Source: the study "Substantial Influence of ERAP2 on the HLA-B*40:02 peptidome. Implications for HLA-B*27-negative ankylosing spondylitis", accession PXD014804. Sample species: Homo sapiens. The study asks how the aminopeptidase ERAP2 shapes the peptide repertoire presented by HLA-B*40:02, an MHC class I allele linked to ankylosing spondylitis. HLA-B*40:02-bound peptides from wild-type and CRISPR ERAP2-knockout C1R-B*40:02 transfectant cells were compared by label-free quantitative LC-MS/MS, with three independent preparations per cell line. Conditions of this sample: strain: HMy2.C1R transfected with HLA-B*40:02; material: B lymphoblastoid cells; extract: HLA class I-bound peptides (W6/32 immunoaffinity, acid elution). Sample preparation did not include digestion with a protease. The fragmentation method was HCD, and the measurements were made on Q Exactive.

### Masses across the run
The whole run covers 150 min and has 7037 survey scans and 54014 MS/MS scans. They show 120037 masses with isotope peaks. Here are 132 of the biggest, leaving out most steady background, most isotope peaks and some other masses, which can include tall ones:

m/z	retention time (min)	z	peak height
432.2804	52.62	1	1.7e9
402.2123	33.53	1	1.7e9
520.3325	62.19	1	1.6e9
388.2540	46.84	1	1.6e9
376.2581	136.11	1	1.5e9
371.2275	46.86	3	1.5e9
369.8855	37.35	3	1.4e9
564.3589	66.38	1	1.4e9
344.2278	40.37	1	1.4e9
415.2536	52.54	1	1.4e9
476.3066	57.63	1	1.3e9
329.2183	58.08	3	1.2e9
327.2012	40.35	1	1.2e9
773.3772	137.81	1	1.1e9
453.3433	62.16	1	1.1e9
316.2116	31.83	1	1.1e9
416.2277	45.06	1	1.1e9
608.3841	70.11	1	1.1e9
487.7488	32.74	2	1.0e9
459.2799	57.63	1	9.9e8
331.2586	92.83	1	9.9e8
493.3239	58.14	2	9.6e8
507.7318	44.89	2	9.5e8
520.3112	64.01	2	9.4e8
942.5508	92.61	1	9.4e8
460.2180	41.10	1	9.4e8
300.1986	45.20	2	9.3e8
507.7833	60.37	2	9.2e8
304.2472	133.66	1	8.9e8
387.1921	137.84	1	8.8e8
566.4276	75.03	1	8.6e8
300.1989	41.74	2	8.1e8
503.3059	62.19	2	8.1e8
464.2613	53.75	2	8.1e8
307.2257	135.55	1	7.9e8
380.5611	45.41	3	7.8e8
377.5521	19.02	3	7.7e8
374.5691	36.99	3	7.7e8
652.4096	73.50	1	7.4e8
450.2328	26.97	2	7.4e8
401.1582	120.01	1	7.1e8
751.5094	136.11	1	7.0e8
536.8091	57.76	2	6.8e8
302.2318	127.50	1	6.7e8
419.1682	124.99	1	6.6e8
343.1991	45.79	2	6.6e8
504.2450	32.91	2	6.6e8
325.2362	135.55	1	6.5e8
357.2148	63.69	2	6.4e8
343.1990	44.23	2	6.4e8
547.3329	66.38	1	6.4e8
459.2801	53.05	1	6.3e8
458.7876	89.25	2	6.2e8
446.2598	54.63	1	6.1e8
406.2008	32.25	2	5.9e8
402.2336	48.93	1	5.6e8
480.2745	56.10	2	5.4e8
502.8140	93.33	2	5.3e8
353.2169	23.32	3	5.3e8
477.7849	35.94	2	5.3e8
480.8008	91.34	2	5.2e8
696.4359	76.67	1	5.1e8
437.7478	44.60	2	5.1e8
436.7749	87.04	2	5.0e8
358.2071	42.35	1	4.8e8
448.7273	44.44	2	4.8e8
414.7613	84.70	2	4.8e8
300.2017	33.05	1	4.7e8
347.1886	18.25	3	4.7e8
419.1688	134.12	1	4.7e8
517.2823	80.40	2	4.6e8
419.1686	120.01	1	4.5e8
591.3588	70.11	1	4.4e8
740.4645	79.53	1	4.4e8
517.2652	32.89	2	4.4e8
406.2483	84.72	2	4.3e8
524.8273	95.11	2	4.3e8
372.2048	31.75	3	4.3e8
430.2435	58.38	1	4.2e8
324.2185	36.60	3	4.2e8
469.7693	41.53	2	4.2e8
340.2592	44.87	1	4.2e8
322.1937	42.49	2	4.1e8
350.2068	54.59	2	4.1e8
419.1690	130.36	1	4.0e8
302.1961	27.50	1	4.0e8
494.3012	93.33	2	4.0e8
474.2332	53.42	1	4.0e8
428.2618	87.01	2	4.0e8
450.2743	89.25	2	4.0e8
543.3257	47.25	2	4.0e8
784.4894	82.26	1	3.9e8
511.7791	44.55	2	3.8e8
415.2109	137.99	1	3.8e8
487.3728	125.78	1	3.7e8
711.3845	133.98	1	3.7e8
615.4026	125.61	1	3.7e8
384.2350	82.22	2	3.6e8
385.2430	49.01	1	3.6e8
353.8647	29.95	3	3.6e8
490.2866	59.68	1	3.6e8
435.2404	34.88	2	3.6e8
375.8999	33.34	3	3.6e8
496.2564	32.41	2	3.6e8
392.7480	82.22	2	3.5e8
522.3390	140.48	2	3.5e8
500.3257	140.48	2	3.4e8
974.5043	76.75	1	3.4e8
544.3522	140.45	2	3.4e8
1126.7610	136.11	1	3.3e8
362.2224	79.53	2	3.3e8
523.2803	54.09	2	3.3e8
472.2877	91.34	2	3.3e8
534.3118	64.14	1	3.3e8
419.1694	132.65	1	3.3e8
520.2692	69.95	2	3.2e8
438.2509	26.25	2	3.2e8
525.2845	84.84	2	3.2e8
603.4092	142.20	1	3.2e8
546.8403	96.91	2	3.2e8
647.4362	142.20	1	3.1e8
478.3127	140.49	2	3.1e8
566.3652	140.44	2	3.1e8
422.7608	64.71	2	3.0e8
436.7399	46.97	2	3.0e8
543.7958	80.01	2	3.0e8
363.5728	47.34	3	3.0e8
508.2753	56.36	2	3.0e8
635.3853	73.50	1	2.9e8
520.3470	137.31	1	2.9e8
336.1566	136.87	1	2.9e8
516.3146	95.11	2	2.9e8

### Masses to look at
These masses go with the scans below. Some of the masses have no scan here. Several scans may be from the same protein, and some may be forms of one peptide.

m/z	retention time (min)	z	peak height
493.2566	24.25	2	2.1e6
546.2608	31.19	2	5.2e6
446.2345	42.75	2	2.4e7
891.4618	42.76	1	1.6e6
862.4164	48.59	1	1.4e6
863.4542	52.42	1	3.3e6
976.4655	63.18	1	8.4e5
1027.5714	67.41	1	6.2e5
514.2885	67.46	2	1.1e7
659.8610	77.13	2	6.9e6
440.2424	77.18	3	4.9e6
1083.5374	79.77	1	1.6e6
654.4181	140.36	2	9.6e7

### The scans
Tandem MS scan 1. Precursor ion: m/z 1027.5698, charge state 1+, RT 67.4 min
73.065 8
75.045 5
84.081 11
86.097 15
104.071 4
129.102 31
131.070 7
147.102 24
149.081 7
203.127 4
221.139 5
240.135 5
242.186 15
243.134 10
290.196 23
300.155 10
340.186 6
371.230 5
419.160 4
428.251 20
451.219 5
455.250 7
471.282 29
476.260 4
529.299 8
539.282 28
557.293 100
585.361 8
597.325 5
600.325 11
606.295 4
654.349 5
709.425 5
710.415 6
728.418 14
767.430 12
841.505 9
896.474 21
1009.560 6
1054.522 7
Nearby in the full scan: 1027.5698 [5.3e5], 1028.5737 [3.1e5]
Assignments: y(4) (471.28), y(5) +E (600.33), y(6) +K (728.42), y(7) +I (841.51), b(3) +GEI (300.16), b(4) +K (428.25), b(5) +E (557.29), b(6) +P (654.35), b(7) +L (767.43), b(8) +E (896.47), y(2)-H2O (243.13), y(6)-H2O (710.42), b(5)-H2O (539.28), a(5) (529.30), precursor-H2O (1009.56), int(IK) (242.19), int(EPL) (340.19), int(EIK) (371.23), imm K-NH3 (84.08), imm L/I (86.10)
Interpretation: GEIKEPLEI
Match confidence: 99%

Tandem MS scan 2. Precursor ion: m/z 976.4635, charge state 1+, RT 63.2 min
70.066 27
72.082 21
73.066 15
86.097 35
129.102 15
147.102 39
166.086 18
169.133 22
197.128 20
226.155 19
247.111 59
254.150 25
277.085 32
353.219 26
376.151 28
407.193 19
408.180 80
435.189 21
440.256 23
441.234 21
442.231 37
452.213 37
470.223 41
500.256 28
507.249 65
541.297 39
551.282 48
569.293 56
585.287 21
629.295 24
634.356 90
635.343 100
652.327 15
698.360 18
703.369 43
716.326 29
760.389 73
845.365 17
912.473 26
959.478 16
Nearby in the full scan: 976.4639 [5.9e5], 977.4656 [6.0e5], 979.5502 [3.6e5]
Assignments: y(3) +M[+15.9949]EL (408.18), y(4) +V (507.25), y(6) +PV (703.37), y(7) +G (760.39), b(5) (470.22), b(6) +V (569.29), b(7) +M[+15.9949] (716.33), b(8) +E (845.37), b(5)-H2O (452.21), b(6)-H2O (551.28), b(7)-CH4SO (652.33), a(5) (442.23), a(6) (541.30), int(PV-CO) (169.13), int(PV) (197.13), int(VM[+15.9949]) (247.11), int(GPV) (254.15), int(M[+15.9949]E) (277.09), int(GPVV) (353.22), int(VM[+15.9949]E) (376.15), imm P (70.07), imm V (72.08), imm L/I (86.10)
Interpretation: SEGPVVM[+15.9949]EL
Match confidence: 99%

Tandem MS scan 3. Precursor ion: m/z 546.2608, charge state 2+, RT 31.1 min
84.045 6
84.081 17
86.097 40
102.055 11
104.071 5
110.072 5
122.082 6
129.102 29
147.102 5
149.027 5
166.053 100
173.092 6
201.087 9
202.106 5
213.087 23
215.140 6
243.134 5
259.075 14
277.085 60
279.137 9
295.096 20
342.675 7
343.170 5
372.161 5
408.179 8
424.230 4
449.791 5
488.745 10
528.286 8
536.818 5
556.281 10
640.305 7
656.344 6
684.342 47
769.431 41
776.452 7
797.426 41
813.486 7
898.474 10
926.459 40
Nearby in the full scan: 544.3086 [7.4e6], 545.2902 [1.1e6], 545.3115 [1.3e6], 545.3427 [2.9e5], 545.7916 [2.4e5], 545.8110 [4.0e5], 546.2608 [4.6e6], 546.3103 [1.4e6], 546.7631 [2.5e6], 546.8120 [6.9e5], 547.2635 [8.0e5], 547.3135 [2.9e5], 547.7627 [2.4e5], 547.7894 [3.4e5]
Assignments: y(1) +M[+15.9949] (166.05), y(2) +E (295.10), y(3) +I (408.18), b(3) +GER (343.17), b(5) +NV (556.28), b(6) +Q (684.34), b(6)(2+) (342.68), b(7) +I (797.43), b(8) +E (926.46), y(2)-H2O (277.09), a(5) (528.29), a(6) (656.34), a(7) (769.43), a(8) (898.47), int(IE-CO) (215.14), int(IE) (243.13), imm E-H2O (84.05), imm L/I (86.10), imm E (102.06)
Interpretation: GERNVQIEM[+15.9949]
Match confidence: 99%

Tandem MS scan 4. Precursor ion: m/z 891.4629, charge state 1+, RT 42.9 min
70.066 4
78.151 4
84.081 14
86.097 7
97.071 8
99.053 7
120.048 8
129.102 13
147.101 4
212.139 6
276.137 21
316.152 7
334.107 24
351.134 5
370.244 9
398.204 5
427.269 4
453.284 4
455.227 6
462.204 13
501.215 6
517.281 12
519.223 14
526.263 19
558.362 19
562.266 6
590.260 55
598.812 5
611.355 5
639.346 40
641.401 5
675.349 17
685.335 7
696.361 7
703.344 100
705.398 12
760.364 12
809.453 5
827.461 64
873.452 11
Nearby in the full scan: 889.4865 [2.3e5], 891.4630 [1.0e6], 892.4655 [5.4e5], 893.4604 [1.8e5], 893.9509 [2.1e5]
Assignments: y(6) (558.36), y(7) +M[+15.9949] (705.40), b(3) +GEM[+15.9949] (334.11), b(4) +K (462.20), b(5) +G (519.22), b(6) +A (590.26), b(7) +I (703.34), b(8) +G (760.36), y(7)-CH4SO (641.40), b(4)-CH4SO (398.20), b(5)-CH4SO (455.23), b(5)-H2O (501.22), b(6)-CH4SO (526.26), b(7)-CH4SO (639.35), b(7)-H2O (685.34), a(6) (562.27), a(7) (675.35), precursor-CH4SO (827.46), precursor-H2O (873.45), int(M[+15.9949]K) (276.14), int(KGAI) (370.24), imm K-NH3 (84.08), imm L/I (86.10)
Interpretation: GEM[+15.9949]KGAIGL
Match confidence: 99%

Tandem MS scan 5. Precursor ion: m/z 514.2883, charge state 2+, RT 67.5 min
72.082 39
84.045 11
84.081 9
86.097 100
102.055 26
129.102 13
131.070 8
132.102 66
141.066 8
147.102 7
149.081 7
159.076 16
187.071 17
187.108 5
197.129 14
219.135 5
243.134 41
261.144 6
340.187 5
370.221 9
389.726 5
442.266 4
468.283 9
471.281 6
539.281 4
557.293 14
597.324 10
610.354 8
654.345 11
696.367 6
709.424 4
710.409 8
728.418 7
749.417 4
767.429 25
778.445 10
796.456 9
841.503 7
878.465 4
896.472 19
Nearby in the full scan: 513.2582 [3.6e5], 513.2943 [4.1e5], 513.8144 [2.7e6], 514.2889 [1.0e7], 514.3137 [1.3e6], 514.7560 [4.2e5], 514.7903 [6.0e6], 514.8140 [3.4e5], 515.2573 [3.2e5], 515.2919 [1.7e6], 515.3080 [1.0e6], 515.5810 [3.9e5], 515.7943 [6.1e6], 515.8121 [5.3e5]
The same neutral mass as scan 1, at another charge and at about the same time. Shared peaks include that scan's b(5), b(6), b(7), b(8), y(4), y(6) and y(7).
Assignments: y(1) +I (132.10), y(2) +E (261.14), y(4) +PL (471.28), y(6) +KE (728.42), y(7) +I (841.50), b(2) +GE (187.07), b(5) +IKE (557.29), b(6) +P (654.35), b(7) +L (767.43), b(8) +E (896.47), y(2)-H2O (243.13), y(6)-H2O (710.41), b(5)-H2O (539.28), b(7)-H2O (749.42), b(8)-H2O (878.47), a(2) (159.08), int(EPL) (340.19), int(IKEP) (468.28), imm E-H2O (84.05), imm K-NH3 (84.08), imm L/I (86.10), imm E (102.06)
Interpretation: GEIKEPLEI
Match confidence: 99%

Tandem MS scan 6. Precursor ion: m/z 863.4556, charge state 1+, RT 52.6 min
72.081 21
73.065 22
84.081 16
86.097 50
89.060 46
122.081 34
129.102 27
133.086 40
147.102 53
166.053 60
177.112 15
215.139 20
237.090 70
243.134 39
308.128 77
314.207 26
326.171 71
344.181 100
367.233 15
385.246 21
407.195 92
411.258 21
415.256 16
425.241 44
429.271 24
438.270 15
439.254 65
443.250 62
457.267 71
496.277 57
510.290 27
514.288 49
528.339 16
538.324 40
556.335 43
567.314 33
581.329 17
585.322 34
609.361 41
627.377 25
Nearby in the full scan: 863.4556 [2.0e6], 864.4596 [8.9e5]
Assignments: y(1) +M[+15.9949] (166.05), y(2) +A (237.09), y(3) +A (308.13), y(4) +V (407.20), b(2) +IE (243.13), b(3) +T (344.18), b(4) +I (457.27), b(5) +V (556.34), b(6) +A (627.38), b(4)-H2O (439.25), b(5)-H2O (538.32), b(6)-H2O (609.36), a(2) (215.14), a(4) (429.27), a(5) (528.34), int(TIV) (314.21), int(TIVA) (385.25), int(ETIV) (443.25), imm V (72.08), imm L/I (86.10)
Interpretation: IETIVAAM[+15.9949]
Match confidence: 98%

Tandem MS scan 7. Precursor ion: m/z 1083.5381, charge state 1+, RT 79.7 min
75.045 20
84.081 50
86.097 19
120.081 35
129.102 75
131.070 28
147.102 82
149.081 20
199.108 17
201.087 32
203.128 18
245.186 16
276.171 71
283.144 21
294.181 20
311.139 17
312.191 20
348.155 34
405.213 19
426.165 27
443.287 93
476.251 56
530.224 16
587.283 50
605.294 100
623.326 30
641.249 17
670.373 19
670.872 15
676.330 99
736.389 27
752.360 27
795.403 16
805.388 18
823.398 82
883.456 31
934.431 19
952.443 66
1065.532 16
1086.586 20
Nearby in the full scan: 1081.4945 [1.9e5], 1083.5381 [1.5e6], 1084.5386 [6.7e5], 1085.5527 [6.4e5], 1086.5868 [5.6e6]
Assignments: y(7) (883.46), b(2) +AE (201.09), b(5) +IYQ (605.29), b(8) +TVM[+15.9949] (952.44), y(6)-H2O (752.36), b(5)-H2O (587.28), b(8)-H2O (934.43), precursor-H2O (1065.53), int(IYQ) (405.21), imm L/I (86.10)
Interpretation: AEIYQTVM[+15.9949]L
Match confidence: 85%
Also possible: FYDSQPTLI (10%)
Different peptides fit this precursor.

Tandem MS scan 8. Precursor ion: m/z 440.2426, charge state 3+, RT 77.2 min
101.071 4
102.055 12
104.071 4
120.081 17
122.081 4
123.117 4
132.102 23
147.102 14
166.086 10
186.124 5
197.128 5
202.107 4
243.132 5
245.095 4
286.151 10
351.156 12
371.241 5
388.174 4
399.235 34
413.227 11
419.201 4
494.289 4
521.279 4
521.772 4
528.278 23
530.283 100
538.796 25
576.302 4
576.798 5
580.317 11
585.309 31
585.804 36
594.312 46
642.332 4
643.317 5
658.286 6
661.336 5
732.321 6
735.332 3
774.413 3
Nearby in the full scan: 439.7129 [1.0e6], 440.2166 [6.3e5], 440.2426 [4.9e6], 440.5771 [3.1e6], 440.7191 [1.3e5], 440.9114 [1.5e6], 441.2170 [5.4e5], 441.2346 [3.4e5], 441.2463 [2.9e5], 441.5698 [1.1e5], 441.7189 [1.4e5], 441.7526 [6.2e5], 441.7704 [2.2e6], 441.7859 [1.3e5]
Assignments: y(1) +L (132.10), b(2) +RE (286.15), b(3) +I (399.24), b(4) +E (528.28), b(8)(2+) (530.28), b(9)(2+) +Q (594.31), y(2)-NH3 (243.13), y(5)-NH3 (661.34), y(6)-NH3 (774.41), b(8)-H2O(2+) (521.28), b(8)-NH3(2+) (521.77), b(9)-H2O(2+) (585.31), b(9)-NH3(2+) (585.80), a(3) (371.24), int(RFD) (419.20), imm Q (101.07), imm E (102.06), imm F (120.08)
Interpretation: REIEIRFDQL
Match confidence: 99%

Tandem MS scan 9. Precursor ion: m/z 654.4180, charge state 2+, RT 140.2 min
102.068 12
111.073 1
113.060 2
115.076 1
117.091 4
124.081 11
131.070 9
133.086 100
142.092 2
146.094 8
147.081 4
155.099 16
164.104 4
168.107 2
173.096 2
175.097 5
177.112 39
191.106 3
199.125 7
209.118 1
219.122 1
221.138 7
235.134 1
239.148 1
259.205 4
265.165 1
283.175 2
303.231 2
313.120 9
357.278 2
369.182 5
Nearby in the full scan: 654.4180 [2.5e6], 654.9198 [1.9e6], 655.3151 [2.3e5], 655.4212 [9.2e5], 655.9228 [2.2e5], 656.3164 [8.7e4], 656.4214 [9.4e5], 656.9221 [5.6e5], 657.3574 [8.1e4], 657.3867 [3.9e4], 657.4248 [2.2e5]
Assignments: -
Interpretation: no peptide assigned

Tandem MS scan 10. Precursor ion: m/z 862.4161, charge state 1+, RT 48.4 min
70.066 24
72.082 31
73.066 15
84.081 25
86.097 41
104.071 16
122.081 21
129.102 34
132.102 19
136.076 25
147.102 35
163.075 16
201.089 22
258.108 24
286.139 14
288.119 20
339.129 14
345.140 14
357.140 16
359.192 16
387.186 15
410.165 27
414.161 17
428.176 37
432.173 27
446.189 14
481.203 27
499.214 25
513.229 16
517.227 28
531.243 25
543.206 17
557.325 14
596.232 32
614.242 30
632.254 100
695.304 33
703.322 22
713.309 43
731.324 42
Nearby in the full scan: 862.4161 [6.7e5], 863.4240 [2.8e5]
Assignments: y(1) +L (132.10), b(2) +AE (201.09), b(3) +G (258.11), b(4) +S (345.14), b(5) +T (446.19), b(6) +A (517.23), b(7) +D (632.25), b(8) +V (731.32), b(5)-H2O (428.18), b(6)-H2O (499.21), b(7)-H2O (614.24), b(8)-H2O (713.31), int(ADV) (286.14), int(TAD) (288.12), int(TADV) (387.19), imm V (72.08), imm L/I (86.10)
Interpretation: AEGSTADVL
Match confidence: 99%

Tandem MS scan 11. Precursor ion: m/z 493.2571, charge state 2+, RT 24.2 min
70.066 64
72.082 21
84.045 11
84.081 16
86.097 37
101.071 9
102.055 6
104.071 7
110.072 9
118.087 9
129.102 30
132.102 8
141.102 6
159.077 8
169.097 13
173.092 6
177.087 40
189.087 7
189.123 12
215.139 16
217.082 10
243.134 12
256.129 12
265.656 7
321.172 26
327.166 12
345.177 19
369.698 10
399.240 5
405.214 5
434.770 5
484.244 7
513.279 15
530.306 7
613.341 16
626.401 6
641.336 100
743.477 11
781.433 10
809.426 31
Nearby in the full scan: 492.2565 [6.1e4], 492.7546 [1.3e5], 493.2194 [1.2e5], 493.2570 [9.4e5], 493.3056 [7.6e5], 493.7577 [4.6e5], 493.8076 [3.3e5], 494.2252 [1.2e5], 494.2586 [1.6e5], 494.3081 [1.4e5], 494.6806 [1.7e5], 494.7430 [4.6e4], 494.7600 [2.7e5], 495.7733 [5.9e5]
Assignments: y(2) +SA (177.09), y(4) +PA (345.18), b(3) +REL (399.24), b(4) +N (513.28), b(5) +Q (641.34), b(5)(2+) (321.17), b(6)(2+) +P (369.70), b(7) +A (809.43), b(7)(2+) (405.21), y(2)-H2O (159.08), y(4)-H2O (327.17), a(5) (613.34), a(7) (781.43), int(PA-CO) (141.10), int(PA) (169.10), int(EL-CO) (215.14), int(EL) (243.13), int(PAS) (256.13), imm P (70.07), imm E-H2O (84.05), imm L/I (86.10), imm Q (101.07), imm E (102.06)
Interpretation: RELNQPASA
Match confidence: 99%

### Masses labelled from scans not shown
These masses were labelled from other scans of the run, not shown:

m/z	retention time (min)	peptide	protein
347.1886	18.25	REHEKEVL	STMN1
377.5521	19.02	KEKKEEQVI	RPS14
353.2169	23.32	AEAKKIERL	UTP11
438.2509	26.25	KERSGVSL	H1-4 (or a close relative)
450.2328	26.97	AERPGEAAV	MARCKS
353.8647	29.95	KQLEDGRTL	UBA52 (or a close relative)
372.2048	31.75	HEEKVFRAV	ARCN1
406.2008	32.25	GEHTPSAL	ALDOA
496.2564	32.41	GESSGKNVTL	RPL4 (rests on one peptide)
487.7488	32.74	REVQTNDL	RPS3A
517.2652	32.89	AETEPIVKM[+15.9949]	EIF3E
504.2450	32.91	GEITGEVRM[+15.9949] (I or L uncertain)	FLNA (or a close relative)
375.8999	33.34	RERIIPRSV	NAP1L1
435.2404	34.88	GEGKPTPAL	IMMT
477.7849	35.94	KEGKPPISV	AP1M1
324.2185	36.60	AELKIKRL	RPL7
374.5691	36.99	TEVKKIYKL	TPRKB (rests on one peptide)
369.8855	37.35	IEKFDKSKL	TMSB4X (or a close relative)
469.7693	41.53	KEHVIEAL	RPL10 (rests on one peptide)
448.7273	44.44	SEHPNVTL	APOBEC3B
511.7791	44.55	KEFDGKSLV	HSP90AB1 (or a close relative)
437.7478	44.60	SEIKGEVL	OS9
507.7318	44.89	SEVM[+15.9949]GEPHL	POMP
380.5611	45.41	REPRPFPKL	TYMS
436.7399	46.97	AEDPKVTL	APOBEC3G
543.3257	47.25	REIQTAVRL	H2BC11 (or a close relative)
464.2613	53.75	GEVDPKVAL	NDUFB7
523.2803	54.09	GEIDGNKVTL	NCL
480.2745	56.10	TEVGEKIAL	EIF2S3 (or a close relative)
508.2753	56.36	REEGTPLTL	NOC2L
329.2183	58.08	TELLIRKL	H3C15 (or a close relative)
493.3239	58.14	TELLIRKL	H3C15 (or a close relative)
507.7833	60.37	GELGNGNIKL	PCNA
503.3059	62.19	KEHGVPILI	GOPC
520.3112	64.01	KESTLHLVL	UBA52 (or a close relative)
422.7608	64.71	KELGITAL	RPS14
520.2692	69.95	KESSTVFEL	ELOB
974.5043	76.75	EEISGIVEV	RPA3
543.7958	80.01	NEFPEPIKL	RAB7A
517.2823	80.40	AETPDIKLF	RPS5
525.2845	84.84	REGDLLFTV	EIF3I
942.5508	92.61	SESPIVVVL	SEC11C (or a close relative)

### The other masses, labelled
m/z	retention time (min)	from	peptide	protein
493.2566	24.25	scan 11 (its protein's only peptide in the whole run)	RELNQPASA	TASOR2 (rests on one peptide)
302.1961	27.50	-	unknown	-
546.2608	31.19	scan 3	GERNVQIEM[+15.9949]	PSMB8
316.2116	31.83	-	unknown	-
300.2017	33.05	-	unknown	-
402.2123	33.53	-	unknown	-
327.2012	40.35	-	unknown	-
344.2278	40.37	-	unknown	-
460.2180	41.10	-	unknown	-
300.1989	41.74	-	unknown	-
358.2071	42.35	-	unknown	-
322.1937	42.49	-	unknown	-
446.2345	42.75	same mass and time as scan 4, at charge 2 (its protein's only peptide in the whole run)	GEM[+15.9949]KGAIGL	SKAP2 (rests on one peptide)
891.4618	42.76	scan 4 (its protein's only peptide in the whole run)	GEM[+15.9949]KGAIGL	SKAP2 (rests on one peptide)
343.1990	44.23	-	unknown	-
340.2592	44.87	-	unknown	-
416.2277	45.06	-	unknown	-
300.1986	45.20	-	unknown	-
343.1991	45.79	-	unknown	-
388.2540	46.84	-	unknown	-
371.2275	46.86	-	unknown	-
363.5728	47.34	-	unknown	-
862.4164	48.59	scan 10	AEGSTADVL	VPS13C
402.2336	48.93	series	probably an ethoxylated polymer, in a series 44.026 Da apart in neutral mass	-
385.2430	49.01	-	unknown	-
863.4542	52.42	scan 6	IETIVAAM[+15.9949]	GNAS
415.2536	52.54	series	probably an ethoxylated polymer, in a series 44.026 Da apart in neutral mass	-
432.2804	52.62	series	probably an ethoxylated polymer, in a series 44.026 Da apart in neutral mass	-
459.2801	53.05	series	probably an ethoxylated polymer, in a series 44.026 Da apart in neutral mass	-
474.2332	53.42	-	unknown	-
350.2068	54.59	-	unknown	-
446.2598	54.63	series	probably an ethoxylated polymer, in a series 44.026 Da apart in neutral mass	-
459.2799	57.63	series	probably an ethoxylated polymer, in a series 44.026 Da apart in neutral mass	-
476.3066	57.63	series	probably an ethoxylated polymer, in a series 44.026 Da apart in neutral mass	-
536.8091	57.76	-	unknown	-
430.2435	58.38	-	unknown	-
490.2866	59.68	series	probably an ethoxylated polymer, in a series 44.026 Da apart in neutral mass	-
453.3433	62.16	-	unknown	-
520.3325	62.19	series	probably an ethoxylated polymer, in a series 44.026 Da apart in neutral mass	-
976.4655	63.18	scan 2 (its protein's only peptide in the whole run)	SEGPVVM[+15.9949]EL	ZFYVE9 (rests on one peptide)
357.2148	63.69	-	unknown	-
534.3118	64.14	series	probably an ethoxylated polymer, in a series 44.026 Da apart in neutral mass	-
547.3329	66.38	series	probably an ethoxylated polymer, in a series 44.026 Da apart in neutral mass	-
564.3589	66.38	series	probably an ethoxylated polymer, in a series 44.026 Da apart in neutral mass	-
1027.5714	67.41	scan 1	GEIKEPLEI	VPS13C
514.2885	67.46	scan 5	GEIKEPLEI	VPS13C
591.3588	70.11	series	probably an ethoxylated polymer, in a series 44.026 Da apart in neutral mass	-
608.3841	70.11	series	probably an ethoxylated polymer, in a series 44.026 Da apart in neutral mass	-
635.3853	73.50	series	probably an ethoxylated polymer, in a series 44.026 Da apart in neutral mass	-
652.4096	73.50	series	probably an ethoxylated polymer, in a series 44.026 Da apart in neutral mass	-
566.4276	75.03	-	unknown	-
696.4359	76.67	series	probably an ethoxylated polymer, in a series 44.026 Da apart in neutral mass	-
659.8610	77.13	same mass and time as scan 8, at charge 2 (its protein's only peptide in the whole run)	REIEIRFDQL	HJURP (rests on one peptide)
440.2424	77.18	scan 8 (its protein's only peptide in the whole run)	REIEIRFDQL	HJURP (rests on one peptide)
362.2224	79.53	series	probably an ethoxylated polymer, in a series 44.026 Da apart in neutral mass	-
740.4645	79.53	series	probably an ethoxylated polymer, in a series 44.026 Da apart in neutral mass	-
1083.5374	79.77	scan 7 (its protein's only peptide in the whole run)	AEIYQTVM[+15.9949]L	TGFBR1 (or a close relative) (rests on one peptide)
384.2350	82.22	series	probably an ethoxylated polymer, in a series 44.026 Da apart in neutral mass	-
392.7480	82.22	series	probably an ethoxylated polymer, in a series 44.026 Da apart in neutral mass	-
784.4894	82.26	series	probably an ethoxylated polymer, in a series 44.026 Da apart in neutral mass	-
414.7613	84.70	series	probably an ethoxylated polymer, in a series 44.026 Da apart in neutral mass	-
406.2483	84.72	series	probably an ethoxylated polymer, in a series 44.026 Da apart in neutral mass	-
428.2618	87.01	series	probably an ethoxylated polymer, in a series 44.026 Da apart in neutral mass	-
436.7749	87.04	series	probably an ethoxylated polymer, in a series 44.026 Da apart in neutral mass	-
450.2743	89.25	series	probably an ethoxylated polymer, in a series 44.026 Da apart in neutral mass	-
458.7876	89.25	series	probably an ethoxylated polymer, in a series 44.026 Da apart in neutral mass	-
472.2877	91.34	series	probably an ethoxylated polymer, in a series 44.026 Da apart in neutral mass	-
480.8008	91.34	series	probably an ethoxylated polymer, in a series 44.026 Da apart in neutral mass	-
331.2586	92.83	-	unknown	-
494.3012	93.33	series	probably an ethoxylated polymer, in a series 44.026 Da apart in neutral mass	-
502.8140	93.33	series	probably an ethoxylated polymer, in a series 44.026 Da apart in neutral mass	-
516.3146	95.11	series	probably an ethoxylated polymer, in a series 44.026 Da apart in neutral mass	-
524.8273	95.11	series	probably an ethoxylated polymer, in a series 44.026 Da apart in neutral mass	-
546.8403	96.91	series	probably an ethoxylated polymer, in a series 44.026 Da apart in neutral mass	-
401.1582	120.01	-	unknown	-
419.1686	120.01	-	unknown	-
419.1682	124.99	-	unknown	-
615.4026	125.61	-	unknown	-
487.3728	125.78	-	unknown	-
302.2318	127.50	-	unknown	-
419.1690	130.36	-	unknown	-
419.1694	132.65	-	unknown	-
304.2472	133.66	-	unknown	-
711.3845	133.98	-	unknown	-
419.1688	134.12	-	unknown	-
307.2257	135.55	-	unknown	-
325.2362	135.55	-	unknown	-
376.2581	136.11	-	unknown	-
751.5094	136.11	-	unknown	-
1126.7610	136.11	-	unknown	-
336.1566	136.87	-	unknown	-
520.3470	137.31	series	probably an ethoxylated polymer, in a series 44.026 Da apart in neutral mass	-
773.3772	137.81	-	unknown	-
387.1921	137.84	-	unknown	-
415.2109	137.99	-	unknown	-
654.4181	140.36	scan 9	probably an ethoxylated polymer, in a series 44.026 Da apart in neutral mass	-
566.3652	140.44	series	probably an ethoxylated polymer, in a series 44.026 Da apart in neutral mass	-
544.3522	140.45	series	probably an ethoxylated polymer, in a series 44.026 Da apart in neutral mass	-
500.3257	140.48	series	probably an ethoxylated polymer, in a series 44.026 Da apart in neutral mass	-
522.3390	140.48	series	probably an ethoxylated polymer, in a series 44.026 Da apart in neutral mass	-
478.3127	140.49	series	probably an ethoxylated polymer, in a series 44.026 Da apart in neutral mass	-
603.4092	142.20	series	probably an ethoxylated polymer, in a series 44.026 Da apart in neutral mass	-
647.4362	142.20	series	probably an ethoxylated polymer, in a series 44.026 Da apart in neutral mass	-

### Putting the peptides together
- Scans 1, 5 and 10: 2 peptides of Intermembrane lipid transfer protein VPS13C (VPS13C, Q709C8). These scans cover residues 1389-1397 and 2694-2702 of its 3753 residues.